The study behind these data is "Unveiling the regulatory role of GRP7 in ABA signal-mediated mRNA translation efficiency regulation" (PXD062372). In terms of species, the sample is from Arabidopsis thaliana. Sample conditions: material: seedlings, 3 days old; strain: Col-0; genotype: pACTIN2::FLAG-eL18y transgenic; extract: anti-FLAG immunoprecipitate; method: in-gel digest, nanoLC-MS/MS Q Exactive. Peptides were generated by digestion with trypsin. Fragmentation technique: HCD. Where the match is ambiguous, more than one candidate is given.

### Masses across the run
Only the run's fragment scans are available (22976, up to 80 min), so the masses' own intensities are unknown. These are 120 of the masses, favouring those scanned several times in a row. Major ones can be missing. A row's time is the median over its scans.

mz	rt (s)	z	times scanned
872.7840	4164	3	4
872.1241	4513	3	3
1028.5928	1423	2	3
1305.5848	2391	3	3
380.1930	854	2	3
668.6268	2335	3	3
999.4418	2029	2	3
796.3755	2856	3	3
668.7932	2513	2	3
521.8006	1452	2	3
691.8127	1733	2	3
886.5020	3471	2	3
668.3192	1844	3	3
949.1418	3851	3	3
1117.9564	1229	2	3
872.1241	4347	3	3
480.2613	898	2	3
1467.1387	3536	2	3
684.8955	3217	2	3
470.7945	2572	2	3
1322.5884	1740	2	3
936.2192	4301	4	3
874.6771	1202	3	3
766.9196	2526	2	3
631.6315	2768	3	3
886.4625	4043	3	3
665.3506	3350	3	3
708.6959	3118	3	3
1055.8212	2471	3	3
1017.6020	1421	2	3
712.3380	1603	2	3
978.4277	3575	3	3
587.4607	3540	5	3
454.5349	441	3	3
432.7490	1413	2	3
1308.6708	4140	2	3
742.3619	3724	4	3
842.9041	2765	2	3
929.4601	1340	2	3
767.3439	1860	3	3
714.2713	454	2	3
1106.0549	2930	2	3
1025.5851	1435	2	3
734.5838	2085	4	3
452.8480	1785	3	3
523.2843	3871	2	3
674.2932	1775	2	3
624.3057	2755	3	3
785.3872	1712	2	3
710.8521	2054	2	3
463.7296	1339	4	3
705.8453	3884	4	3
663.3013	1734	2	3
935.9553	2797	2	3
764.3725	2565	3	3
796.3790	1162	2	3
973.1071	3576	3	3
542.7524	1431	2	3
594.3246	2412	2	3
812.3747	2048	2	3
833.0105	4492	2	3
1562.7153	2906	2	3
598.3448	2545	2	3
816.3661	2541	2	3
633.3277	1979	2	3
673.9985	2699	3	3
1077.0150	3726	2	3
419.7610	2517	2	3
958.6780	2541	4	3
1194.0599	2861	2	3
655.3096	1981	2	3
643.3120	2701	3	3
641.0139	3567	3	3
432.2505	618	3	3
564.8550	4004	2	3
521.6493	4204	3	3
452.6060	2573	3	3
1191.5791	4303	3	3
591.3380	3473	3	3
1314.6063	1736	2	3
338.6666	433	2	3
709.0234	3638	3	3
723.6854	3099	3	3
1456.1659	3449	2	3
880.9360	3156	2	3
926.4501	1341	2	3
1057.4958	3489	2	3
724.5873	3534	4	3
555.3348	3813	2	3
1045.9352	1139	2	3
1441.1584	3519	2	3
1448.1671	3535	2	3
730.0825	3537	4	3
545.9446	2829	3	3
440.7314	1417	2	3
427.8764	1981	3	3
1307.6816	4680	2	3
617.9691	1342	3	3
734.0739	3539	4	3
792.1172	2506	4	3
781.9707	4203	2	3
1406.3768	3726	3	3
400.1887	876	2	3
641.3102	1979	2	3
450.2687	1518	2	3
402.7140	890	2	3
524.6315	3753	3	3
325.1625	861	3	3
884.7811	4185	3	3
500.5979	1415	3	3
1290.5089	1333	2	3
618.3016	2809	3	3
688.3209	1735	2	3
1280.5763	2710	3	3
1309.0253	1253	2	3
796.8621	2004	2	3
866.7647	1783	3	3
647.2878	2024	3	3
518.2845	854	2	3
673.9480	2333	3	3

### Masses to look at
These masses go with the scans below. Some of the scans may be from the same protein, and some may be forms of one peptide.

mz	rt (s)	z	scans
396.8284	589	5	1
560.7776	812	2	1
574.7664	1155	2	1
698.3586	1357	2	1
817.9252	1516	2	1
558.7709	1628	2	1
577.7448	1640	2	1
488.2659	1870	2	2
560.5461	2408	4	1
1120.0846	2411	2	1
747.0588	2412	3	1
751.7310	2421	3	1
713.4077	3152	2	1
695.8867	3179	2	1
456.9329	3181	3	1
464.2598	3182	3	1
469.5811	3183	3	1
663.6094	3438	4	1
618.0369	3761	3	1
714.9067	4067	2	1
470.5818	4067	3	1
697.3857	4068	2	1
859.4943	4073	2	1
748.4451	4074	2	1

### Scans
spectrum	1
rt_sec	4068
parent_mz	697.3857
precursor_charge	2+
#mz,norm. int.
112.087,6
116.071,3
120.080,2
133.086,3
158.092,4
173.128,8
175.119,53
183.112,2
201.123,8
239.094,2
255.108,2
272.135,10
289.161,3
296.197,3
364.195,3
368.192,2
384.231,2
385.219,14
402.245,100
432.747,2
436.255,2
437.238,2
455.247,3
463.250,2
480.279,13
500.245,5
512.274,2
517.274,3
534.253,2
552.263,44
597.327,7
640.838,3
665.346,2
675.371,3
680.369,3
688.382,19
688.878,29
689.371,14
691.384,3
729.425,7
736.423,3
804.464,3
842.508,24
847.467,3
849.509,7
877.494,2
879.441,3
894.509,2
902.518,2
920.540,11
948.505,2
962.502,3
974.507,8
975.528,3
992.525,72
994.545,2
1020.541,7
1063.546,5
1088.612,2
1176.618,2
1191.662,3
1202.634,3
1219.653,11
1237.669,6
Fragment ions: 175.119 = y1 +R, 289.161 = y2 +N, 402.245 = y3 +I, 517.274 = y4 +D, 729.425 = y6 +VI, 842.508 = y7 +I, 597.327 = y10²⁺ +LTD[Cation:Na], 640.838 = y11²⁺ +S, 201.123 = b2 +LS, 552.263 = b5 +LTD[Cation:Na], 665.346 = b6 +I, 877.494 = b8 +VI, 992.525 = b9 +D, 1219.653 = b11 +IN, 158.092 = y1-NH3, 272.135 = y2-NH3, 385.219 = y3-NH3, 500.245 = y4-NH3, 1063.546 = y9-NH3, 1176.618 = y10-NH3, 183.112 = b2-H2O, 296.197 = b3-H2O, 534.253 = b5-H2O, 974.507 = b9-H2O, 1202.634 = b11-NH3, 173.128 = a2, 849.509 = a8, 1191.662 = a11, 688.382 = precursor-H2O²⁺, 688.878 = precursor-NH3²⁺, 463.250 = internal D[Cation:Na]IVI, 112.087 = imm(R-NH3)
Putative IDs:
#1 LSLTDIVIDINR, carrying a sodium ion in place of a proton (+21.982 Da) at an undetermined site [probable, 90%]
From: Large ribosomal subunit protein eL14y (RPL14B, Q9T043) (or a close relative)

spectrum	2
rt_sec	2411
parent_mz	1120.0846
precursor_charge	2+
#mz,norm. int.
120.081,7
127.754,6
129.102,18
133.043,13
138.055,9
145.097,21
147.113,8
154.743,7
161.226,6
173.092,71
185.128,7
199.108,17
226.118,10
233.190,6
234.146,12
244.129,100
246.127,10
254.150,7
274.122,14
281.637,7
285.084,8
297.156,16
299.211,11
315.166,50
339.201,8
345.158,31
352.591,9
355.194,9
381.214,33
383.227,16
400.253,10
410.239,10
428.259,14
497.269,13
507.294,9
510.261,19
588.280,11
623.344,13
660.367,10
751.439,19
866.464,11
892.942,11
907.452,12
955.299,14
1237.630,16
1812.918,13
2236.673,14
Fragment ions: 147.113 = y1 +K, 234.146 = y2 +S, 381.214 = y3 +F, 510.261 = y4 +E, 623.344 = y5 +L, 751.439 = y6 +K, 866.464 = y7 +D, 1237.630 = y10 +KNE, 173.092 = b2 +TA, 244.129 = b3 +A, 315.166 = b4 +A, 588.280 = b6 +LC[Carbamidomethyl], 129.102 = y1-H2O, 226.118 = b3-H2O, 297.156 = b4-H2O, 410.239 = b5-H2O, 145.097 = a2, 185.128 = internal AL, 246.127 = internal LC[Carbamidomethyl]-CO, 274.122 = internal LC[Carbamidomethyl], 345.158 = internal ALC[Carbamidomethyl], 120.081 = imm(F), 133.043 = imm(C(cam))
Putative IDs:
#1 TAAALC[Carbamidomethyl]LTTVKNEDKLEFSK [secure, 99%]
From: Large ribosomal subunit protein eL8y (RPL7AB, Q9LZH9)

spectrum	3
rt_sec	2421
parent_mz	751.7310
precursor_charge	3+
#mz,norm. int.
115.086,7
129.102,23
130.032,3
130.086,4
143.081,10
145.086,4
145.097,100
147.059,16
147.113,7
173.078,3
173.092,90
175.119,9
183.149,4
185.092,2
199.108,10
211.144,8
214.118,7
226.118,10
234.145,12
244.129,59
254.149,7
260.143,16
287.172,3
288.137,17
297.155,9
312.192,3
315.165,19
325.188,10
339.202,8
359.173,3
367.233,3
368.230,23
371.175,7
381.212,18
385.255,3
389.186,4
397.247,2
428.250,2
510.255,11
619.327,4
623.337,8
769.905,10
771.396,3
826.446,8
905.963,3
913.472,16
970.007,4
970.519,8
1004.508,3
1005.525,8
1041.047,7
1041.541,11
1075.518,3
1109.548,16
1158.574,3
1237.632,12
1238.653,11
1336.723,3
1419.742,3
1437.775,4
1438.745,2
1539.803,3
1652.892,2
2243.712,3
Relative to scan 2, the neutral mass is about 14.02 Da heavier. Recurring here: scan 2's b3, b4, y1, y2, y3, y4, y5 and y10.
Fragment ions: 147.113 = y1 +K, 234.145 = y2 +S, 381.212 = y3 +F, 510.255 = y4 +E, 623.337 = y5 +L, 1109.548 = y9, 1237.632 = y10 +K, 619.327 = y10²⁺, 1336.723 = y11 +V, 769.905 = y13²⁺ +TT, 826.446 = y14²⁺ +L, 913.472 = y15²⁺ +C[Propionamide], 970.007 = y16²⁺ +L, 1005.525 = y17²⁺ +A, 1041.047 = y18²⁺ +A, 173.092 = b2 +TA, 244.129 = b3 +A, 315.165 = b4 +A, 428.250 = b5 +L, 129.102 = y1-H2O, 130.086 = y1-NH3, 1419.742 = y12-H2O, 226.118 = b3-H2O, 297.155 = b4-H2O, 145.097 = a2, 287.172 = a4, 115.086 = internal AA-CO, 143.081 = internal AA, 214.118 = internal AAA, 260.143 = internal LC[Propionamide]-CO, 288.137 = internal LC[Propionamide], 359.173 = internal ALC[Propionamide], 371.175 = internal C[Propionamide]LT-H2O, 389.186 = internal C[Propionamide]LT, 1041.541 = y18²⁺ M+1
Putative IDs:
#1 TAAALC[Propionamide]LTTVKNEDKLEFSK [probable, 90%]
From: Large ribosomal subunit protein eL8y (RPL7AB, Q9LZH9)

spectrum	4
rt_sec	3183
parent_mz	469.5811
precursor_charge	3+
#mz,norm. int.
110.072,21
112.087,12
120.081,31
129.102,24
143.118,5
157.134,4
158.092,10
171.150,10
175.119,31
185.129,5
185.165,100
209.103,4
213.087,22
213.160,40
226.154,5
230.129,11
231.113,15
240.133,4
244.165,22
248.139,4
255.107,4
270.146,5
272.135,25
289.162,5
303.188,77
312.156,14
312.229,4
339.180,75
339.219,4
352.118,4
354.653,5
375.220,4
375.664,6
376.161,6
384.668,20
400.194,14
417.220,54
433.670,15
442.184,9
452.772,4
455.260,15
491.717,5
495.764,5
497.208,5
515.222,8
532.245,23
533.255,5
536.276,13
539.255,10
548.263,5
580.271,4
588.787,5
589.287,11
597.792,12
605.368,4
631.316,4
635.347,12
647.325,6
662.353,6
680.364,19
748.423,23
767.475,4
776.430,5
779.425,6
Fragment ions: 175.119 = y1 +R, 289.162 = y2 +N, 417.220 = y3 +Q, 532.245 = y4 +D, 631.316 = y5 +V, 442.184 = y7²⁺ +D[Cation:Ca]V, 491.717 = y8²⁺ +V, 548.263 = y9²⁺ +I, 597.792 = y10²⁺ +V, 647.325 = y11²⁺ +V, 213.160 = b2 +LV, 312.229 = b3 +V, 776.430 = b7, 158.092 = y1-NH3, 272.135 = y2-NH3, 400.194 = y3-NH3, 515.222 = y4-NH3, 433.670 = y7-NH3²⁺, 539.255 = y9-H2O²⁺, 588.787 = y10-H2O²⁺, 589.287 = y10-NH3²⁺, 185.165 = a2, 748.423 = a7, 352.118 = internal VD[Cation:Ca]V, 112.087 = imm(R-NH3)
Putative IDs:
#1 LVVIVDVVDQNR with a calcium ion in place of two protons (+37.947 Da) (unlocalised) [probable, 90%]
From: Large ribosomal subunit protein eL14y (RPL14B, Q9T043) (or a close relative)

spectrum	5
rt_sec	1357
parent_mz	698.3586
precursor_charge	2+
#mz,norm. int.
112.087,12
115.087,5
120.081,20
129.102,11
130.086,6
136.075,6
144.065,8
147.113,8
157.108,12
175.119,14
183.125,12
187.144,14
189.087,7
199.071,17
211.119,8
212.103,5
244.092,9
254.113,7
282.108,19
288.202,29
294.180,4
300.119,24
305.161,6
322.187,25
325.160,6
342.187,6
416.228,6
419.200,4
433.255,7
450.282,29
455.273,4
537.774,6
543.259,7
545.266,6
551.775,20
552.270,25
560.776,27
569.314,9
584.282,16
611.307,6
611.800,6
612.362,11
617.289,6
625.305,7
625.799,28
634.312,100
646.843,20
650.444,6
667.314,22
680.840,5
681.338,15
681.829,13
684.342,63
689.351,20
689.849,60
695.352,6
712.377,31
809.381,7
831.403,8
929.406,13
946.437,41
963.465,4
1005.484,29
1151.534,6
Fragment ions: 147.113 = y1 +K, 294.180 = y2 +F, 450.282 = y3 +R, 712.377 = y5 +FD, 342.187 = b3 +RAN, 455.273 = b4 +L, 569.314 = b5 +N, 684.342 = b6 +D, 831.403 = b7 +F, 946.437 = b8 +D, 551.775 = b9²⁺ +R, 625.305 = b10²⁺ +F, 129.102 = y1-H2O, 130.086 = y1-NH3, 433.255 = y3-NH3, 695.352 = y5-NH3, 611.307 = y10-H2O²⁺, 611.800 = y10-NH3²⁺, 211.119 = b2-NH3, 325.160 = b3-NH3, 667.314 = b6-NH3, 929.406 = b8-NH3, 543.259 = b9-NH3²⁺, 689.351 = precursor-H2O²⁺, 689.849 = precursor-NH3²⁺, 419.200 = internal FDR, 112.087 = imm(R-NH3), 120.081 = imm(F)
Putative IDs:
#1 RANLNDFDRFK [secure, 99%]
From: Large ribosomal subunit protein eL14y (RPL14B, Q9T043)

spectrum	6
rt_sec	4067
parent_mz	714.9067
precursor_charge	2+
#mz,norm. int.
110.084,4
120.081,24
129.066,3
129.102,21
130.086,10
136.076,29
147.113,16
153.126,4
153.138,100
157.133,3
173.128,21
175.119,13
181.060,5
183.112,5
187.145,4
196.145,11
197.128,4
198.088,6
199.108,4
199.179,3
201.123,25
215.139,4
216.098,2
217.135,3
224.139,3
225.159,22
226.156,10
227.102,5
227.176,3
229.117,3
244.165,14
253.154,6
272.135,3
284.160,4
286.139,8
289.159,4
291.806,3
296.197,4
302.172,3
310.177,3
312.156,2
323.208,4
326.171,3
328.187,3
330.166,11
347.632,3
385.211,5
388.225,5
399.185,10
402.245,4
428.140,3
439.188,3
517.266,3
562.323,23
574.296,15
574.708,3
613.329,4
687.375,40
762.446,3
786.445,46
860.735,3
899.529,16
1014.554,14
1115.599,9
Against scan 1, this peptide measures about 35.04 Da heavier. Recurring here: scan 1's b2, y1, y2 and y3.
Fragment ions: 175.119 = y1 +R, 289.159 = y2 +N, 402.245 = y3 +I, 574.296 = y4 +D[Carbamidomethyl], 687.375 = y5 +I, 786.445 = y6 +V, 899.529 = y7 +I, 1014.554 = y8 +D, 1115.599 = y9 +T, 201.123 = b2 +LS, 272.135 = y2-NH3, 385.211 = y6-NH3²⁺, 183.112 = b2-H2O, 296.197 = b3-H2O, 173.128 = a2, 284.160 = internal SLT-H2O, 302.172 = internal SLT, 312.156 = internal LTD-H2O, 328.187 = internal DIV, 330.166 = internal LTD
Putative IDs:
#1 LSLTDIVID[Carbamidomethyl]INR [favoured, 75%]
From: Large ribosomal subunit protein eL14y (RPL14B, Q9T043) (or a close relative), if the peptide is right

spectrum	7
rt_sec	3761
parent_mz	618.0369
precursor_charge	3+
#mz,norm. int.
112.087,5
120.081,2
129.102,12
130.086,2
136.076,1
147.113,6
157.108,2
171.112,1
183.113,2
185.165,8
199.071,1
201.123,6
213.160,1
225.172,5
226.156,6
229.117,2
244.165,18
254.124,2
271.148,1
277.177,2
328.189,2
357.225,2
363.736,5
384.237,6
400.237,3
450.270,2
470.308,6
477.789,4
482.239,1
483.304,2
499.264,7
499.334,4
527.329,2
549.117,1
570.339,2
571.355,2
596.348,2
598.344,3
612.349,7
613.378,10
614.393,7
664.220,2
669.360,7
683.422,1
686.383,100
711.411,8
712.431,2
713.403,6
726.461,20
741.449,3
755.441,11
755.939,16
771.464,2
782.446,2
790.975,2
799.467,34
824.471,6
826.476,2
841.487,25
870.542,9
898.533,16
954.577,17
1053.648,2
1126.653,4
Fragment ions: 147.113 = y1 +K, 244.165 = y2 +P, 499.334 = y4 +RV, 613.378 = y5 +N, 726.461 = y6 +I, 363.736 = y6²⁺, 841.487 = y7 +D, 954.577 = y8 +I, 477.789 = y8²⁺, 1053.648 = y9 +V, 527.329 = y9²⁺, 357.225 = b3 +RLS, 470.308 = b4 +L, 571.355 = b5 +T, 686.383 = b6 +D, 799.467 = b7 +I, 400.237 = b7²⁺, 898.533 = b8 +V, 1126.653 = b10 +ID, 755.441 = b13²⁺ +INR, 129.102 = y1-H2O, 130.086 = y1-NH3, 226.156 = y2-H2O, 596.348 = y5-NH3, 277.177 = b5-H2O²⁺, 669.360 = b6-NH3, 782.446 = b7-NH3, 870.542 = a8, 183.113 = internal LS-H2O, 185.165 = internal IV-CO, 201.123 = internal LS, 213.160 = internal IV, 229.117 = internal DI, 328.189 = internal DIV, 384.237 = internal INR, 483.304 = internal INRV, 499.264 = internal DINR, 112.087 = imm(R-NH3), 755.939 = b13²⁺ M+1
Putative IDs:
#1 RLSLTDIVIDINRVPK [secure, 99%]
From: Large ribosomal subunit protein eL14y (RPL14B, Q9T043) (or a close relative)

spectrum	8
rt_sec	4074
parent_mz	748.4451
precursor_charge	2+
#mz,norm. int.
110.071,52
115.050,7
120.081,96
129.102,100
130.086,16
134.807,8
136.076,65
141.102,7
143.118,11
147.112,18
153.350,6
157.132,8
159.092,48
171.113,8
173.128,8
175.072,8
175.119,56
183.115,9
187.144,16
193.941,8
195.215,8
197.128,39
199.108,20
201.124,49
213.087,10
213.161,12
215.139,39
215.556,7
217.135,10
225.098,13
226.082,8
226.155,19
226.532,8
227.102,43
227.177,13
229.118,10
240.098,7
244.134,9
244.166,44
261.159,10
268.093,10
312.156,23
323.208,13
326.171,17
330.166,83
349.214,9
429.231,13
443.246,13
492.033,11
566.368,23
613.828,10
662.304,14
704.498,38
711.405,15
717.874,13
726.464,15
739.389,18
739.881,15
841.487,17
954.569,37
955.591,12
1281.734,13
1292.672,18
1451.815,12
Relative to scan 7, the neutral mass is about 356.21 Da lighter. The peaks in common include that scan's y1, y2, y6, y7 and y8. Shifted by that mass: that scan's b5 to 215.139 (b2 here), b6 to 330.166 (b3 here), b7 to 443.246 (b4 here).
Fragment ions: 147.112 = y1 +K, 244.166 = y2 +P, 726.464 = y6, 841.487 = y7 +D, 954.569 = y8 +I, 1281.734 = y11 +DIV, 215.139 = b2 +LT, 330.166 = b3 +D, 443.246 = b4 +I, 129.102 = y1-H2O, 130.086 = y1-NH3, 226.155 = y2-H2O, 197.128 = b2-H2O, 312.156 = b3-H2O, 187.144 = a2, 429.231 = internal TDIV
Putative IDs:
#1 LTDIVIDINRVPK [secure, 99%]
From: Large ribosomal subunit protein eL14y (RPL14B, Q9T043) (or a close relative)

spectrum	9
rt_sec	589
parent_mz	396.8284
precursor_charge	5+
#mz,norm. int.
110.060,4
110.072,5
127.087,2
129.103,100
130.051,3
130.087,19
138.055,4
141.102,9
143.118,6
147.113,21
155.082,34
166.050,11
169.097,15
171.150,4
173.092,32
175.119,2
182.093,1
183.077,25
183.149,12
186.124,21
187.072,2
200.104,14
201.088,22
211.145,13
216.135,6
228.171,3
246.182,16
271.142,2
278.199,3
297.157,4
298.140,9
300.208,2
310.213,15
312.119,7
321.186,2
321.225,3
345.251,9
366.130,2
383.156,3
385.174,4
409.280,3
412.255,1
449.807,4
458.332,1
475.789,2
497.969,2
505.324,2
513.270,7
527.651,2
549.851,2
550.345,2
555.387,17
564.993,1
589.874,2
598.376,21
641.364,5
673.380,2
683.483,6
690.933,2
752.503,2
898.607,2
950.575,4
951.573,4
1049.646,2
Fragment ions: 147.113 = y1 +K, 246.182 = y2 +V, 345.251 = y3 +V, 458.332 = y4 +I, 555.387 = y5 +P, 278.199 = y5²⁺, 683.483 = y6 +K, 898.607 = y8 +SK, 449.807 = y8²⁺, 300.208 = y8³⁺, 549.851 = y10²⁺ +AE, 598.376 = y11²⁺ +P, 690.933 = y13²⁺ +GK, 527.651 = y15³⁺ +AE, 200.104 = b2 +AQ, 271.142 = b3 +A, 129.103 = y1-H2O, 130.087 = y1-NH3, 228.171 = y2-H2O, 505.324 = y9-H2O²⁺, 182.093 = b2-H2O, 183.077 = b2-NH3, 383.156 = b4-NH3, 298.140 = internal PAE, 310.213 = internal PIV, 385.174 = internal PAES, 409.280 = internal PIVV, 513.270 = internal PAESK, 641.364 = internal PAESKK
Putative IDs:
#1 AQAEAEGKPAESKKPIVVK [secure, 99%]
From: Large ribosomal subunit protein eL8y (RPL7AB, Q9LZH9)

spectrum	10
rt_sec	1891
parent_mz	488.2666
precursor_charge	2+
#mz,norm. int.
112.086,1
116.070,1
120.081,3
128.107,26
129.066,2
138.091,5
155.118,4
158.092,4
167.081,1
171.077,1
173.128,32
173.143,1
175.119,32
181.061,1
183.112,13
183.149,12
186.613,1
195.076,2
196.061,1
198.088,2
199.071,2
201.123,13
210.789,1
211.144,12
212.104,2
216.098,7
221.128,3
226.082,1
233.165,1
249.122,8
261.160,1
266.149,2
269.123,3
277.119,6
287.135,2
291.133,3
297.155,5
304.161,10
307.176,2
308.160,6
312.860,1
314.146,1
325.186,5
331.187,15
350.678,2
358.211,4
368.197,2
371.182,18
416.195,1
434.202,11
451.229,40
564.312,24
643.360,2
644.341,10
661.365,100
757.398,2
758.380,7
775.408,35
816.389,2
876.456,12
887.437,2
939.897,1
Fragment ions: 175.119 = y1 +R, 304.161 = y2 +E, 451.229 = y3 +F, 564.312 = y4 +L, 661.365 = y5 +P, 331.187 = y5²⁺, 775.408 = y6 +N, 876.456 = y7 +T, 201.123 = b2 +VT, 158.092 = y1-NH3, 287.135 = y2-NH3, 434.202 = y3-NH3, 643.360 = y5-H2O, 644.341 = y5-NH3, 757.398 = y6-H2O, 758.380 = y6-NH3, 183.112 = b2-H2O, 297.155 = b3-H2O, 173.128 = a2, 183.149 = internal PL-CO, 198.088 = internal TN-H2O, 211.144 = internal PL, 212.104 = internal NP, 216.098 = internal TN, 233.165 = internal LF-CO, 249.122 = internal FE-CO, 261.160 = internal LF, 277.119 = internal FE, 325.186 = internal NPL, 358.211 = internal PLF, 112.086 = imm(R-NH3), 120.081 = imm(F)
Putative IDs:
#1 VTNPLFER [secure, 99%]
From: Large ribosomal subunit protein eL8y (RPL7AB, Q9LZH9)

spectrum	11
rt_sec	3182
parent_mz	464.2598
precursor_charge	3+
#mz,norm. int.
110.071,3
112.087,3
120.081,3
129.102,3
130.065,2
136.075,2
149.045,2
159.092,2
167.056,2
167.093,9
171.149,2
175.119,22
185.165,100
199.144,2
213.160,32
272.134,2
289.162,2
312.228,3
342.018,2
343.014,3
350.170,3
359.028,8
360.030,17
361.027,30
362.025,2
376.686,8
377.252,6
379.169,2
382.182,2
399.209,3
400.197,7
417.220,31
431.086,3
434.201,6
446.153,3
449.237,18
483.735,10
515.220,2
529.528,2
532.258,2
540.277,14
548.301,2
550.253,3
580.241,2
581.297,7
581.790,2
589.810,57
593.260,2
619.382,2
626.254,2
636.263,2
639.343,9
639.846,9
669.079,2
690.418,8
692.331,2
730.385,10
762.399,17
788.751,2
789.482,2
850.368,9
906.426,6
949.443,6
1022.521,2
Relative to scan 4, this peptide measures about 15.96 Da lighter. Shared peaks include scan 4's b2, b3, y1, y2 and y3. Moved by the same mass, divided by the ion's charge: scan 4's y7²⁺ to 434.201, y8²⁺ to 483.735, y9²⁺ to 540.277, y10²⁺ to 589.810, y11²⁺ to 639.343.
Fragment ions: 175.119 = y1 +R, 289.162 = y2 +N, 417.220 = y3 +Q, 730.385 = y6 +VVD, 434.201 = y7²⁺ +D[Cation:Na], 483.735 = y8²⁺ +V, 540.277 = y9²⁺ +I, 589.810 = y10²⁺ +V, 639.343 = y11²⁺ +V, 213.160 = b2 +LV, 312.228 = b3 +V, 272.134 = y2-NH3, 399.209 = y3-H2O, 400.197 = y3-NH3, 515.220 = y4-NH3, 850.368 = y7-NH3, 949.443 = y8-NH3, 581.297 = y10-NH3²⁺, 185.165 = a2, 171.149 = internal VV-CO, 199.144 = internal VV, 350.170 = internal IVD[Cation:Na], 449.237 = internal VIVD[Cation:Na], 112.087 = imm(R-NH3), 639.846 = y11²⁺ M+1
Putative IDs:
#1 LVVIVDVVDQNR + a sodium ion in place of a proton (+21.982 Da) (site open) [probable, 90%]
From: Large ribosomal subunit protein eL14y (RPL14B, Q9T043) (or a close relative)

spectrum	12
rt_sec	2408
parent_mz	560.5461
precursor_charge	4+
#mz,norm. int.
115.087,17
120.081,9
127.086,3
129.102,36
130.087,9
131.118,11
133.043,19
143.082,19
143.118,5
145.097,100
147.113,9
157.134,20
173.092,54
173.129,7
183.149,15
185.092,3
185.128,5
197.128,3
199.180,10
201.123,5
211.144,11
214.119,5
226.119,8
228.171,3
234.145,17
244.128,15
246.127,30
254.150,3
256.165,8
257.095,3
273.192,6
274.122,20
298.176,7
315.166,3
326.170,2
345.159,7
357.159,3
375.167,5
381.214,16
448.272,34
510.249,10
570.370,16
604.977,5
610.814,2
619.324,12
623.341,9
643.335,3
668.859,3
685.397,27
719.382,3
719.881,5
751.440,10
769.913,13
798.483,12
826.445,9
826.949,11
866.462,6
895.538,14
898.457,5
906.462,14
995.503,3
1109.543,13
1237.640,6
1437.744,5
The same neutral mass as scan 2, in a different charge state and at about the same time. Shared peaks include that scan's y1, y2, y3, y4, y5, y6, y7 and y10.
Fragment ions: 147.113 = y1 +K, 234.145 = y2 +S, 381.214 = y3 +F, 510.249 = y4 +E, 623.341 = y5 +L, 751.440 = y6 +K, 866.462 = y7 +D, 995.503 = y8 +E, 1109.543 = y9 +N, 1237.640 = y10 +K, 619.324 = y10²⁺, 668.859 = y11²⁺ +V, 1437.744 = y12 +T, 719.382 = y12²⁺, 769.913 = y13²⁺ +T, 826.445 = y14²⁺ +L, 906.462 = y15²⁺ +C[Carbamidomethyl], 173.092 = b2 +TA, 244.128 = b3 +A, 315.166 = b4 +A, 129.102 = y1-H2O, 130.087 = y1-NH3, 610.814 = y10-NH3²⁺, 226.119 = b3-H2O, 145.097 = a2, 115.087 = internal AA-CO, 143.082 = internal AA, 157.134 = internal AL-CO, 173.129 = internal TV-CO, 185.128 = internal AL, 201.123 = internal TV, 214.119 = internal AAA, 228.171 = internal VK, 246.127 = internal LC[Carbamidomethyl]-CO, 256.165 = internal AAL, 274.122 = internal LC[Carbamidomethyl], 345.159 = internal ALC[Carbamidomethyl], 357.159 = internal C[Carbamidomethyl]LT-H2O, 375.167 = internal C[Carbamidomethyl]LT, 120.081 = imm(F), 133.043 = imm(C(cam)), 719.881 = y12²⁺ M+1, 826.949 = y14²⁺ M+1
Putative IDs:
#1 TAAALC[Carbamidomethyl]LTTVKNEDKLEFSK [secure, 99%]
From: Large ribosomal subunit protein eL8y (RPL7AB, Q9LZH9)

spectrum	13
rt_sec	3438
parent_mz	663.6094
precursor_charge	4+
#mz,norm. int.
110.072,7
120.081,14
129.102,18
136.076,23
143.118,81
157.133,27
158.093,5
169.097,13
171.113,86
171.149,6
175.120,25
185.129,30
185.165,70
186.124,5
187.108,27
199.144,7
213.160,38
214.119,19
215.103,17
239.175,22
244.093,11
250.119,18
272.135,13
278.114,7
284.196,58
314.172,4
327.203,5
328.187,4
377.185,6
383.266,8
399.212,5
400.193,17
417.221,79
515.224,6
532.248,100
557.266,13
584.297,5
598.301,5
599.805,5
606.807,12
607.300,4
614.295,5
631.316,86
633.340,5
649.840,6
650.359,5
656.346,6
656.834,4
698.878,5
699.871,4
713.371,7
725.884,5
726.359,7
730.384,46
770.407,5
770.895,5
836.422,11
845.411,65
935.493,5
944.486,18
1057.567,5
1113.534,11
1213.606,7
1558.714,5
Against scan 4, the neutral mass is about 1244.69 Da heavier. Recurring here: scan 4's y1, y3, y4 and y5.
Fragment ions: 175.120 = y1 +R, 417.221 = y3 +QN, 532.248 = y4 +D, 631.316 = y5 +V, 730.384 = y6 +V, 845.411 = y7 +D, 944.486 = y8 +V, 1057.567 = y9 +I, 171.113 = b2 +VA, 284.196 = b3 +L, 383.266 = b4 +V, 158.093 = y1-NH3, 272.135 = y2-NH3, 399.212 = y3-H2O, 400.193 = y3-NH3, 515.224 = y4-NH3, 614.295 = y5-NH3, 143.118 = a2, 157.133 = internal AL-CO, 171.149 = internal VV-CO, 185.129 = internal AL, 185.165 = internal LV-CO, 186.124 = internal GK, 187.108 = internal VD-CO, 199.144 = internal VV, 213.160 = internal LV, 214.119 = internal VN, 215.103 = internal VD, 244.093 = internal DQ, 250.119 = internal NY-CO, 278.114 = internal NY, 314.172 = internal VDV, 327.203 = internal LVN, 328.187 = internal IVD, 377.185 = internal VNY, 110.072 = imm(H), 136.076 = imm(Y)
Putative IDs:
#1 VALVNYGEDHGKLVVIVDVVDQNR [secure, 99%]
From: Large ribosomal subunit protein eL14y (RPL14B, Q9T043)

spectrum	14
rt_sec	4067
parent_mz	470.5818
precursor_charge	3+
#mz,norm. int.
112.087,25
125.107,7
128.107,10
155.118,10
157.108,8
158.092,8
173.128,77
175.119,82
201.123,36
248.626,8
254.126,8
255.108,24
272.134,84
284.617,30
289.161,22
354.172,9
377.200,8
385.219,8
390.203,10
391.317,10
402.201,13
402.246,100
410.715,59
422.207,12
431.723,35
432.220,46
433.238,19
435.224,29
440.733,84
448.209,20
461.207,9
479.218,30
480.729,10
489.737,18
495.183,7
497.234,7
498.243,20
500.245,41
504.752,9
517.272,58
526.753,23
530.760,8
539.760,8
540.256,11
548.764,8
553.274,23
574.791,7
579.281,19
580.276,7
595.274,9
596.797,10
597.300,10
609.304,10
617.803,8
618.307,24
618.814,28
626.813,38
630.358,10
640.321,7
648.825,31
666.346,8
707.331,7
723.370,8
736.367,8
Relative to scan 1, the neutral mass is about 15.97 Da heavier. The peaks in common include that scan's b2, y1, y2, y3 and y4. Shifted by that mass, divided by the ion's charge: that scan's y11²⁺ to 648.825.
Fragment ions: 175.119 = y1 +R, 289.161 = y2 +N, 402.246 = y3 +I, 517.272 = y4 +D, 630.358 = y5 +I, 498.243 = y8²⁺ +D[Cation:Ca]IV, 548.764 = y9²⁺ +T, 648.825 = y11²⁺ +SL, 201.123 = b2 +LS, 157.108 = y1-H2O, 158.092 = y1-NH3, 272.134 = y2-NH3, 385.219 = y3-NH3, 500.245 = y4-NH3, 489.737 = y8-NH3²⁺, 539.760 = y9-H2O²⁺, 540.256 = y9-NH3²⁺, 596.797 = y10-NH3²⁺, 640.321 = y11-NH3²⁺, 173.128 = a2, 479.218 = internal D[Cation:Ca]IVI, 112.087 = imm(R-NH3), 597.300 = y10-NH3²⁺ M+1
Putative IDs:
#1 LSLTDIVIDINR plus a calcium ion in place of two protons (+37.947 Da), site not determined [probable, 90%]
From: Large ribosomal subunit protein eL14y (RPL14B, Q9T043) (or a close relative)

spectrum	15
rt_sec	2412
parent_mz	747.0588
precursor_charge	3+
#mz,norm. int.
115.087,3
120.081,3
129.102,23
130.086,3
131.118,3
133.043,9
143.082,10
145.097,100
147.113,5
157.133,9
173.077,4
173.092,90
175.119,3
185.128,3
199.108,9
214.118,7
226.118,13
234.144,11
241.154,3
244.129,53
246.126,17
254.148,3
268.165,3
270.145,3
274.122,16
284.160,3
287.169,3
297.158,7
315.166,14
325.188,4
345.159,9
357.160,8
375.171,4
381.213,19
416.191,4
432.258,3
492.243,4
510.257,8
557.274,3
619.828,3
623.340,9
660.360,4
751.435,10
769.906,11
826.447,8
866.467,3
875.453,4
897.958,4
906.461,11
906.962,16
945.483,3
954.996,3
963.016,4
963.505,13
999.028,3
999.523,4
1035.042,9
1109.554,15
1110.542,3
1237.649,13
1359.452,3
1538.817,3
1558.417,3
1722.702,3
The same neutral mass as scan 2, at another charge and at about the same time. Recurring here: scan 2's y1, y2, y3, y4, y5, y6, y7 and y10.
Fragment ions: 147.113 = y1 +K, 234.144 = y2 +S, 381.213 = y3 +F, 510.257 = y4 +E, 623.340 = y5 +L, 751.435 = y6 +K, 866.467 = y7 +D, 1109.554 = y9 +NE, 1237.649 = y10 +K, 1538.817 = y13 +TTV, 769.906 = y13²⁺, 826.447 = y14²⁺ +L, 906.461 = y15²⁺ +C[Carbamidomethyl], 173.092 = b2 +TA, 244.129 = b3 +A, 315.166 = b4 +A, 129.102 = y1-H2O, 130.086 = y1-NH3, 492.243 = y4-H2O, 897.958 = y15-NH3²⁺, 226.118 = b3-H2O, 297.158 = b4-H2O, 145.097 = a2, 287.169 = a4, 115.087 = internal AA-CO, 143.082 = internal AA, 157.133 = internal AL-CO, 185.128 = internal AL, 214.118 = internal AAA, 246.126 = internal LC[Carbamidomethyl]-CO, 274.122 = internal LC[Carbamidomethyl], 345.159 = internal ALC[Carbamidomethyl], 357.160 = internal C[Carbamidomethyl]LT-H2O, 375.171 = internal C[Carbamidomethyl]LT, 120.081 = imm(F), 133.043 = imm(C(cam)), 906.962 = y15²⁺ M+1
Putative IDs:
#1 TAAALC[Carbamidomethyl]LTTVKNEDKLEFSK [secure, 99%]
From: Large ribosomal subunit protein eL8y (RPL7AB, Q9LZH9)

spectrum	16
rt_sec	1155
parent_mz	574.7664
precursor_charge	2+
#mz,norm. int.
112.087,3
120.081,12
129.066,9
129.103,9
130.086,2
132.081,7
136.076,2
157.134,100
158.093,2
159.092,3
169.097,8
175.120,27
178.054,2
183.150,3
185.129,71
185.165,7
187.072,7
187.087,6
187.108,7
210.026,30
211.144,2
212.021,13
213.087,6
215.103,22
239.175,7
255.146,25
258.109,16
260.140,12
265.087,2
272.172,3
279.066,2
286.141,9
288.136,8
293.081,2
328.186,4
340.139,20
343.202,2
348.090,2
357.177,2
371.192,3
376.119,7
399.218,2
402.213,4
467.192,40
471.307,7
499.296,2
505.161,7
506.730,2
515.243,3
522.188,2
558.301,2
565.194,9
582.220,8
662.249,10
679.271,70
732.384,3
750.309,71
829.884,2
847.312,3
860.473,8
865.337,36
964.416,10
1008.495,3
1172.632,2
Fragment ions: 175.120 = y1 +R, 467.192 = y3 +M[Dioxidation]E, 582.220 = y4 +D, 679.271 = y5 +P, 340.139 = y5²⁺, 750.309 = y6 +A, 865.337 = y7 +D, 185.129 = b2 +AL, 158.093 = y1-NH3, 565.194 = y4-NH3, 662.249 = y5-NH3, 157.134 = a2, 169.097 = internal AP, 187.072 = internal DA, 187.108 = internal VD-CO, 213.087 = internal PD, 215.103 = internal VD, 265.087 = internal M[Dioxidation]E-CO, 279.066 = internal DM[Dioxidation], 286.141 = internal VDA, 293.081 = internal M[Dioxidation]E, 328.186 = internal LVD, 376.119 = internal PDM[Dioxidation], 505.161 = internal PDM[Dioxidation]E, 112.087 = imm(R-NH3)
Putative IDs:
#1 ALVDAPDM[Dioxidation]ER [probable, 85%]
From: Large ribosomal subunit protein eL14y (RPL14B, Q9T043) (or a close relative)

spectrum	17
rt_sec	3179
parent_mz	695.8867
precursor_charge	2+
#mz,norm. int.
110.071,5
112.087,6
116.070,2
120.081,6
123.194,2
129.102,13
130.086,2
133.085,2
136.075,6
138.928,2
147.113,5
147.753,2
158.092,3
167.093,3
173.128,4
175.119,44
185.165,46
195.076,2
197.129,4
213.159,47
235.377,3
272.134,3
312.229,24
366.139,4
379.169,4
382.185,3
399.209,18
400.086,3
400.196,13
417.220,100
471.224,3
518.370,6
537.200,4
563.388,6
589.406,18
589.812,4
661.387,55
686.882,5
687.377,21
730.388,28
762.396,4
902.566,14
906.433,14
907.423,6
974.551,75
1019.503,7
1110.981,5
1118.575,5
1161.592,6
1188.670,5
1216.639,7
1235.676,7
Same neutral mass and time as scan 11, whose b2, b3, y3, y6 and y10²⁺ are here too. So this is probably the same peptide, though this scan can't settle it alone.
Fragment ions: none made
Putative IDs: not identified

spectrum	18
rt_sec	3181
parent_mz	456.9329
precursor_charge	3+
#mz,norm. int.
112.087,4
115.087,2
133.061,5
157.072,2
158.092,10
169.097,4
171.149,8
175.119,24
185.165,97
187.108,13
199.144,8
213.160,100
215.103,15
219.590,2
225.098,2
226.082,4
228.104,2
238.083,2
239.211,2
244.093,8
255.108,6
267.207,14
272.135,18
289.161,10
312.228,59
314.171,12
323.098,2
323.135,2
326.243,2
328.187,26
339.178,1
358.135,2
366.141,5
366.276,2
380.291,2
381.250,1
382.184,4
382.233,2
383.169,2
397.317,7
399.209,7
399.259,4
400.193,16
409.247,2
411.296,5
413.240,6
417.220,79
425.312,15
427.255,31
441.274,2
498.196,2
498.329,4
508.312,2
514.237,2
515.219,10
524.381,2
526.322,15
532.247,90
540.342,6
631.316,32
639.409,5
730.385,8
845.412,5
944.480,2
Relative to scan 11, this peptide measures about 21.98 Da lighter. Recurring here: scan 11's b2, b3, y1, y2, y3 and y6.
Fragment ions: 175.119 = y1 +R, 289.161 = y2 +N, 417.220 = y3 +Q, 532.247 = y4 +D, 631.316 = y5 +V, 730.385 = y6 +V, 845.412 = y7 +D, 944.480 = y8 +V, 213.160 = b2 +LV, 312.228 = b3 +V, 425.312 = b4 +I, 524.381 = b5 +V, 639.409 = b6 +D, 158.092 = y1-NH3, 272.135 = y2-NH3, 399.209 = y3-H2O, 400.193 = y3-NH3, 514.237 = y4-H2O, 515.219 = y4-NH3, 185.165 = a2, 397.317 = a4, 171.149 = internal VV-CO, 187.108 = internal VD-CO, 199.144 = internal VV, 215.103 = internal VD, 244.093 = internal DQ, 314.171 = internal VDV, 328.187 = internal IVD, 358.135 = internal DQN, 411.296 = internal VVIV, 413.240 = internal VDVV, 427.255 = internal VIVD, 112.087 = imm(R-NH3)
Putative IDs:
#1 LVVIVDVVDQNR [secure, 99%]
From: Large ribosomal subunit protein eL14y (RPL14B, Q9T043) (or a close relative)

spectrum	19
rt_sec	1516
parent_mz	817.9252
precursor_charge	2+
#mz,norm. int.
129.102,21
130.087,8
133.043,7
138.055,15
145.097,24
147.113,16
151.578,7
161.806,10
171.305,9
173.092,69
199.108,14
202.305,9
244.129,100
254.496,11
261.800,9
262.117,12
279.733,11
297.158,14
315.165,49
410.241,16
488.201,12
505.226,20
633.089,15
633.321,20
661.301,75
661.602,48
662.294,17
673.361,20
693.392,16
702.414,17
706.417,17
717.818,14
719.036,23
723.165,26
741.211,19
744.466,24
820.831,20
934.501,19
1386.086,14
Against scan 15, this peptide measures about 604.32 Da lighter. The peaks in common include scan 15's b2, b3, b4 and y1. Shifted by that mass: that scan's y9 to 505.226 (y4 here), y10 to 633.321 (y5 here).
Fragment ions: 147.113 = y1 +K, 505.226 = y4 +NED, 633.321 = y5 +K, 173.092 = b2 +TA, 244.129 = b3 +A, 315.165 = b4 +A, 129.102 = y1-H2O, 130.087 = y1-NH3, 488.201 = y4-NH3, 297.158 = b4-H2O, 410.241 = b5-H2O, 145.097 = a2, 133.043 = imm(C(cam))
Putative IDs:
#1 TAAALC[Carbamidomethyl]LTTVKNEDK [secure, 99%]
From: Large ribosomal subunit protein eL8y (RPL7AB, Q9LZH9)

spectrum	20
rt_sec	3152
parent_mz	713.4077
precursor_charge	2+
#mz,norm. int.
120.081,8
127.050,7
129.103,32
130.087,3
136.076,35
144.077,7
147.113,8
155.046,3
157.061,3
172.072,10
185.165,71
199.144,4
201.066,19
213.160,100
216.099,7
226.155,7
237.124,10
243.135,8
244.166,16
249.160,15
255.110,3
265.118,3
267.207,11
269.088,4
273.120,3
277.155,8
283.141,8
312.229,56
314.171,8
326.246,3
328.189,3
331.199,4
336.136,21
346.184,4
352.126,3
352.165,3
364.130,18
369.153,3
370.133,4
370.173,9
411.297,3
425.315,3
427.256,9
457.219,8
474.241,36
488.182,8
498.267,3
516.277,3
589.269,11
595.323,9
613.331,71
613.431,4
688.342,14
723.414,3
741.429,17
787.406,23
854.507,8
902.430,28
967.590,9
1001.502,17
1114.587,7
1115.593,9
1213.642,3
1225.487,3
Fragment ions: none made
Putative IDs: no reliable match

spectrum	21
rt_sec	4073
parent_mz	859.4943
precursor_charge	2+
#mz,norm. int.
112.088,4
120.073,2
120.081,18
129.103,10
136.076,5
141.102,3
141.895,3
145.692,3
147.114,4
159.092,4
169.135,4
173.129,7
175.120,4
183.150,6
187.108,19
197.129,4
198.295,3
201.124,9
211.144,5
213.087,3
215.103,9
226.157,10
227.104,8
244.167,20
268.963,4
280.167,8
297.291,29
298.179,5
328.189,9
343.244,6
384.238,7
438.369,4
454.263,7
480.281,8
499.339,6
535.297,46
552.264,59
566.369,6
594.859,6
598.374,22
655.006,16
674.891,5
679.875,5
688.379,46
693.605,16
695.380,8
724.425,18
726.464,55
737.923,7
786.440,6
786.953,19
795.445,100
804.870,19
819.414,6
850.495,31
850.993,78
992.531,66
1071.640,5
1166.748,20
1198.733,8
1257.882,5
Against scan 1, the neutral mass is about 324.22 Da heavier. The peaks in common include that scan's b2, b5 and b9. Shifted by that mass: that scan's y1 to 499.339 (y4 here), y3 to 726.464 (y6 here), y7 to 1166.748 (y10 here).
Fragment ions: 147.114 = y1 +K, 244.167 = y2 +P, 499.339 = y4 +RV, 726.464 = y6 +IN, 1166.748 = y10, 201.124 = b2 +LS, 552.264 = b5 +LTD[Cation:Na], 992.531 = b9, 688.379 = b12²⁺ +INR, 737.923 = b13²⁺ +V, 786.440 = b14²⁺ +P, 129.103 = y1-H2O, 226.157 = y2-H2O, 679.875 = b12-NH3²⁺, 173.129 = a2, 850.495 = precursor-H2O²⁺, 850.993 = precursor-NH3²⁺, 169.135 = internal VP-CO, 197.129 = internal VP, 328.189 = internal VID, 384.238 = internal INR, 112.088 = imm(R-NH3)
Putative IDs:
#1 LSLTDIVIDINRVPK, carrying a sodium ion in place of a proton (+21.982 Da) at an undetermined site [probable, 90%]
From: Large ribosomal subunit protein eL14y (RPL14B, Q9T043) (or a close relative)

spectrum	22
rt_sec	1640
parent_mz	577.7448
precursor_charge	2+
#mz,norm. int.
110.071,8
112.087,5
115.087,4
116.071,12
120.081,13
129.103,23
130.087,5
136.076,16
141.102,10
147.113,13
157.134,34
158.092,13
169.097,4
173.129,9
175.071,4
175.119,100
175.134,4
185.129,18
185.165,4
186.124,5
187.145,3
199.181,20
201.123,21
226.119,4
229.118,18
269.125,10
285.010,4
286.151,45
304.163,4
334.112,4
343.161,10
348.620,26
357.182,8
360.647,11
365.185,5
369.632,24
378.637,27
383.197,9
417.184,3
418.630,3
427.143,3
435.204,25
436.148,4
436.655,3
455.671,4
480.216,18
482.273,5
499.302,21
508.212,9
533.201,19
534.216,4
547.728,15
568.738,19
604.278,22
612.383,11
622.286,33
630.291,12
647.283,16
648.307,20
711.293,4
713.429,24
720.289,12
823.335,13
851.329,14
Fragment ions: 175.119 = y1 +R, 304.163 = y2 +E, 435.204 = y3 +M, 647.283 = y5 +PD, 436.148 = y7²⁺ +D[Cation:Ca]A, 185.129 = b2 +AL, 508.212 = b5 +VD[Cation:Ca]A, 720.289 = b7 +PD, 851.329 = b8 +M, 158.092 = y1-NH3, 286.151 = y2-H2O, 533.201 = y4-NH3, 427.143 = y7-H2O²⁺, 157.134 = a2, 480.216 = a5, 823.335 = a8, 568.738 = precursor-H2O²⁺, 112.087 = imm(R-NH3)
Putative IDs:
#1 ALVDAPDMER with a calcium ion in place of two protons (+37.947 Da); the site is not settled [probable, 90%]
From: Large ribosomal subunit protein eL14y (RPL14B, Q9T043) (or a close relative)

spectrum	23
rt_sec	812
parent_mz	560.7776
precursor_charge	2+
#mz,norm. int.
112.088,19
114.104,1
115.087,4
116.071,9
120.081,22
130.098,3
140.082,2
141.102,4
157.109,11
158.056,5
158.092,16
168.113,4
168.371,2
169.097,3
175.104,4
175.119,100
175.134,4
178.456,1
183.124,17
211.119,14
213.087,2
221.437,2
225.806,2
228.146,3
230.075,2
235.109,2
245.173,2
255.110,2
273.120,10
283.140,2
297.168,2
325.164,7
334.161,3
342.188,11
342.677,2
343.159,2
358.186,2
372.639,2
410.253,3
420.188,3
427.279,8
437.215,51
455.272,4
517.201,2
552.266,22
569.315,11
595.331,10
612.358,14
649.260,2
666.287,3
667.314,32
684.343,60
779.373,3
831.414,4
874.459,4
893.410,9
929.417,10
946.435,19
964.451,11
Compared with scan 5, this peptide measures about 275.16 Da lighter. The peaks in common include scan 5's b3, b4, b5, b6, b7 and b8. Shifted by that mass: that scan's y3 to 175.119 (y1 here), y5 to 437.215 (y3 here).
Fragment ions: 175.119 = y1 +R, 437.215 = y3 +FD, 666.287 = y5 +ND, 779.373 = y6 +L, 893.410 = y7 +N, 964.451 = y8 +A, 228.146 = b2 +RA, 342.188 = b3 +N, 455.272 = b4 +L, 569.315 = b5 +N, 684.343 = b6 +D, 342.677 = b6²⁺, 831.414 = b7 +F, 946.435 = b8 +D, 157.109 = y1-H2O, 158.092 = y1-NH3, 273.120 = y2-NH3, 420.188 = y3-NH3, 649.260 = y5-NH3, 211.119 = b2-NH3, 325.164 = b3-NH3, 667.314 = b6-NH3, 334.161 = b6-NH3²⁺, 929.417 = b8-NH3, 427.279 = a4, 552.266 = precursor-NH3²⁺, 230.075 = internal ND, 343.159 = internal LND, 112.088 = imm(R-NH3), 120.081 = imm(F)
Putative IDs:
#1 RANLNDFDR [secure, 99%]
From: Large ribosomal subunit protein eL14y (RPL14B, Q9T043)

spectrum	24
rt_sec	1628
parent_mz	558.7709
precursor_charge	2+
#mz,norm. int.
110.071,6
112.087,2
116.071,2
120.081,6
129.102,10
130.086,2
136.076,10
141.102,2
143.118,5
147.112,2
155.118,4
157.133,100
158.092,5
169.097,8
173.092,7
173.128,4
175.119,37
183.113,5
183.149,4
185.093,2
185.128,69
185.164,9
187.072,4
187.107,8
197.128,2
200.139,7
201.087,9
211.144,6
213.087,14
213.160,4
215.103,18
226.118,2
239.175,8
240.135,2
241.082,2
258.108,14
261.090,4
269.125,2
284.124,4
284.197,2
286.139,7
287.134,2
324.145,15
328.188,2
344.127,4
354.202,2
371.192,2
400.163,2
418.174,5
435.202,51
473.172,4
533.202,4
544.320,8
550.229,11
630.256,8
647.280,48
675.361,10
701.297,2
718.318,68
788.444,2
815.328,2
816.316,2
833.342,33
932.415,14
Compared with scan 16, this peptide measures about 31.99 Da lighter. The peaks in common include scan 16's b2 and y1. Moved by the same mass, divided by the ion's charge: that scan's y3 to 435.202, y4 to 550.229, y5 to 647.280, y5²⁺ to 324.145, y6 to 718.318.
Fragment ions: 175.119 = y1 +R, 435.202 = y3 +ME, 550.229 = y4 +D, 647.280 = y5 +P, 324.145 = y5²⁺, 718.318 = y6 +A, 833.342 = y7 +D, 932.415 = y8 +V, 185.128 = b2 +AL, 284.197 = b3 +V, 158.092 = y1-NH3, 287.134 = y2-NH3, 418.174 = y3-NH3, 533.202 = y4-NH3, 630.256 = y5-NH3, 701.297 = y6-NH3, 815.328 = y7-H2O, 816.316 = y7-NH3, 157.133 = a2, 141.102 = internal AP-CO, 169.097 = internal AP, 185.093 = internal PD-CO, 185.164 = internal LV-CO, 187.072 = internal DA, 187.107 = internal VD-CO, 213.087 = internal PD, 213.160 = internal LV, 215.103 = internal VD, 261.090 = internal ME, 284.124 = internal DAP, 286.139 = internal VDA, 328.188 = internal LVD, 344.127 = internal PDM, 473.172 = internal PDME, 112.087 = imm(R-NH3)
Putative IDs:
#1 ALVDAPDMER [secure, 99%]
From: Large ribosomal subunit protein eL14y (RPL14B, Q9T043) (or a close relative)

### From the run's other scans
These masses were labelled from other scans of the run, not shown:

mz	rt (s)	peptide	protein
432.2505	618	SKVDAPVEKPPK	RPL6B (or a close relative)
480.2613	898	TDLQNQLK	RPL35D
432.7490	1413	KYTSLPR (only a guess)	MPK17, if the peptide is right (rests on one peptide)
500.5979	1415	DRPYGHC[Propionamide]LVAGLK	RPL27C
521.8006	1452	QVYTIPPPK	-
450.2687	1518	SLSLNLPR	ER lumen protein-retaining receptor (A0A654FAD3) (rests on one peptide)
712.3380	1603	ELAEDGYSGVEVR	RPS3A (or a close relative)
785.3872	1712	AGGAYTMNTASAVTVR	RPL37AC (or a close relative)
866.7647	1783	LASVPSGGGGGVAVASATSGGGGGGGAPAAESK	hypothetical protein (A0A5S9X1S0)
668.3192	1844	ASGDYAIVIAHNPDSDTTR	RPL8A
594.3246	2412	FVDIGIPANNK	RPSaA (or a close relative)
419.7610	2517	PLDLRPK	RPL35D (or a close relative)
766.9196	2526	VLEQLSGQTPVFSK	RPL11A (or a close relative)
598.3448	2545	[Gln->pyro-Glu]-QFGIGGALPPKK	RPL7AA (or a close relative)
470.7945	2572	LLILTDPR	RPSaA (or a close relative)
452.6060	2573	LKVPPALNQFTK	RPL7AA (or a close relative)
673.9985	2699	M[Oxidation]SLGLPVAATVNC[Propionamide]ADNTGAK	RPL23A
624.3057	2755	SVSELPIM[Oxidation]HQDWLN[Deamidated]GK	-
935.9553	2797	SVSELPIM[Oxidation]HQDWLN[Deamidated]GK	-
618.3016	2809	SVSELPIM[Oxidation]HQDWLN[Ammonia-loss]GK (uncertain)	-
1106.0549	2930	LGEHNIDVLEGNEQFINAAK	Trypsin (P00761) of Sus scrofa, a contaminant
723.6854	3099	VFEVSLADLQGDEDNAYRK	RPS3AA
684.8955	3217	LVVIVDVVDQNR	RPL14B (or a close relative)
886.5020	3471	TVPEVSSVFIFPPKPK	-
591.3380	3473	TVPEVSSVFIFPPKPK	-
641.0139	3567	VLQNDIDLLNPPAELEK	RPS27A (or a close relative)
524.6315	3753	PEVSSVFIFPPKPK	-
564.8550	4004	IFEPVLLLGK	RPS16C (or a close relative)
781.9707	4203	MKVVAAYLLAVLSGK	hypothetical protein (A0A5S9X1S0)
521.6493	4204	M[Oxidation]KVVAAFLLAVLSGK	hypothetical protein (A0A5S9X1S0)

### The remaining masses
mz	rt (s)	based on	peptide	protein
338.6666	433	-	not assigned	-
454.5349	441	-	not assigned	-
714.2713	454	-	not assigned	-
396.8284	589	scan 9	AQAEAEGKPAESKKPIVVK	RPL7AB
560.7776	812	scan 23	RANLNDFDR	RPL14B
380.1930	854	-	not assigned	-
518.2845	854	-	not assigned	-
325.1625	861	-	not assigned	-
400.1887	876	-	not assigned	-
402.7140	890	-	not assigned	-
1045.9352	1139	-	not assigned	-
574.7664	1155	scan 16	ALVDAPDM[Dioxidation]ER	RPL14B (or a close relative)
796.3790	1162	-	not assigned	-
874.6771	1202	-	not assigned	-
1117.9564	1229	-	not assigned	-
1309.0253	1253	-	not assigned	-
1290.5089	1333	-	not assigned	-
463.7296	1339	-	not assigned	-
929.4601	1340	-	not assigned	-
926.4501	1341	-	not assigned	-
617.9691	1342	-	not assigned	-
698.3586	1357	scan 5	RANLNDFDRFK	RPL14B
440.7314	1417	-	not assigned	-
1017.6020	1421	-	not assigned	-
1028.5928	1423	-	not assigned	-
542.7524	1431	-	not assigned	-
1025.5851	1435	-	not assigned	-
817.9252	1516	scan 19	TAAALC[Carbamidomethyl]LTTVKNEDK	RPL7AB
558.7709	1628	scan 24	ALVDAPDMER	RPL14B (or a close relative)
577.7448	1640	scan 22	ALVDAPDMER and a calcium ion in place of two protons (+37.947 Da), position not fixed by the fragments	RPL14B (or a close relative)
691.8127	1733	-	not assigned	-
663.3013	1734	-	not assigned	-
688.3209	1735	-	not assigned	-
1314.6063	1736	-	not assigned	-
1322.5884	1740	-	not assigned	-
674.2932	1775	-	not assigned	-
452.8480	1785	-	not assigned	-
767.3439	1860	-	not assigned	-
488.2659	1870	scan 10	VTNPLFER	RPL7AB
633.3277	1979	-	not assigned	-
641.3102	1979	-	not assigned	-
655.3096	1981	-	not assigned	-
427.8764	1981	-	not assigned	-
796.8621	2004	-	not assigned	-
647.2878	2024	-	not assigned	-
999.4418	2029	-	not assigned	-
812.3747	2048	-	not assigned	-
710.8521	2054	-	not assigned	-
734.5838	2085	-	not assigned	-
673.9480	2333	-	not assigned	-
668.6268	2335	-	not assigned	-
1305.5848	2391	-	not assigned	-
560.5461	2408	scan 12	TAAALC[Carbamidomethyl]LTTVKNEDKLEFSK	RPL7AB
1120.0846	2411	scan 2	TAAALC[Carbamidomethyl]LTTVKNEDKLEFSK	RPL7AB
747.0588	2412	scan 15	TAAALC[Carbamidomethyl]LTTVKNEDKLEFSK	RPL7AB
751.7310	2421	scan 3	TAAALC[Propionamide]LTTVKNEDKLEFSK	RPL7AB
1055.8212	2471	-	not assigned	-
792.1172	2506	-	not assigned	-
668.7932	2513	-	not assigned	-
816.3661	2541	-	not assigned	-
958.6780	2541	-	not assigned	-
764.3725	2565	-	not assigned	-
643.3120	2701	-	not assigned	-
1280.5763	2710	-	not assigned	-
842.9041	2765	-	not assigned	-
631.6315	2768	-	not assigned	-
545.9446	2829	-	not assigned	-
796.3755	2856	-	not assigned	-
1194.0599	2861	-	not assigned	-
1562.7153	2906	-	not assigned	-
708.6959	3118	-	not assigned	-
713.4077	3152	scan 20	not assigned	-
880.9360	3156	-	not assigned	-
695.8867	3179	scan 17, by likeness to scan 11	LVVIVDVVDQNR with a sodium ion in place of a proton (+21.982 Da); the site is not settled	RPL14B (or a close relative)
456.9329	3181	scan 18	LVVIVDVVDQNR	RPL14B (or a close relative)
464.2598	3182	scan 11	LVVIVDVVDQNR plus a sodium ion in place of a proton (+21.982 Da), site not determined	RPL14B (or a close relative)
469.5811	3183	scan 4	LVVIVDVVDQNR, carrying a calcium ion in place of two protons (+37.947 Da) at an undetermined site	RPL14B (or a close relative)
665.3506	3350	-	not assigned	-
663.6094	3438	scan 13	VALVNYGEDHGKLVVIVDVVDQNR	RPL14B
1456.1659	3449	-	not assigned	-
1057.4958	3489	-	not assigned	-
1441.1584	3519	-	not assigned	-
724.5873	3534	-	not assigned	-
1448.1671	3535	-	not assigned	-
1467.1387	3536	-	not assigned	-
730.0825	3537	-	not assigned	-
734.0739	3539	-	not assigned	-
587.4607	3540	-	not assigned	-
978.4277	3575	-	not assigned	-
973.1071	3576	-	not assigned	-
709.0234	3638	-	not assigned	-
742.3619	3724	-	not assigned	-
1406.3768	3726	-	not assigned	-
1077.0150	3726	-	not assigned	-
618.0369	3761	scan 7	RLSLTDIVIDINRVPK	RPL14B (or a close relative)
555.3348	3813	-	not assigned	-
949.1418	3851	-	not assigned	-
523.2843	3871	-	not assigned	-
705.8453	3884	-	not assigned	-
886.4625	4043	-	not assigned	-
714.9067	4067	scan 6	LSLTDIVID[Carbamidomethyl]INR (uncertain)	RPL14B (or a close relative), if the peptide is right
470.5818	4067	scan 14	LSLTDIVIDINR with a calcium ion in place of two protons (+37.947 Da); the site is not settled	RPL14B (or a close relative)
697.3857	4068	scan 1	LSLTDIVIDINR, carrying a sodium ion in place of a proton (+21.982 Da) at an undetermined site	RPL14B (or a close relative)
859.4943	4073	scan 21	LSLTDIVIDINRVPK and a sodium ion in place of a proton (+21.982 Da), position not fixed by the fragments	RPL14B (or a close relative)
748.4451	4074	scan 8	LTDIVIDINRVPK	RPL14B (or a close relative)
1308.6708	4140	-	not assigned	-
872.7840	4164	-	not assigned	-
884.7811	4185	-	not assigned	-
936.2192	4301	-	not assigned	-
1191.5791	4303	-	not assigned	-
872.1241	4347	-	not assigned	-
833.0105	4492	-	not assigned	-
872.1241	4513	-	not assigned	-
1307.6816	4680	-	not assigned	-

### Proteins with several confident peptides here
- Scans 1, 4, 5, 7, 8, 11, 13, 14, 16, 18, 21, 22, 23 and 24: 9 peptides of Large ribosomal subunit protein eL14y (RPL14B, Q9T043). These scans cover residues 12-45, 52-67 and 99-109 of its 134 residues. 6 of the peptides could also come from a close relative. Scan 6 may belong here too.
- Scans 2, 3, 9, 10, 12, 15 and 19: 4 peptides of Large ribosomal subunit protein eL8y (RPL7AB, Q9LZH9). These scans cover residues 18-25, 109-127 and 188-207 of its 256 residues.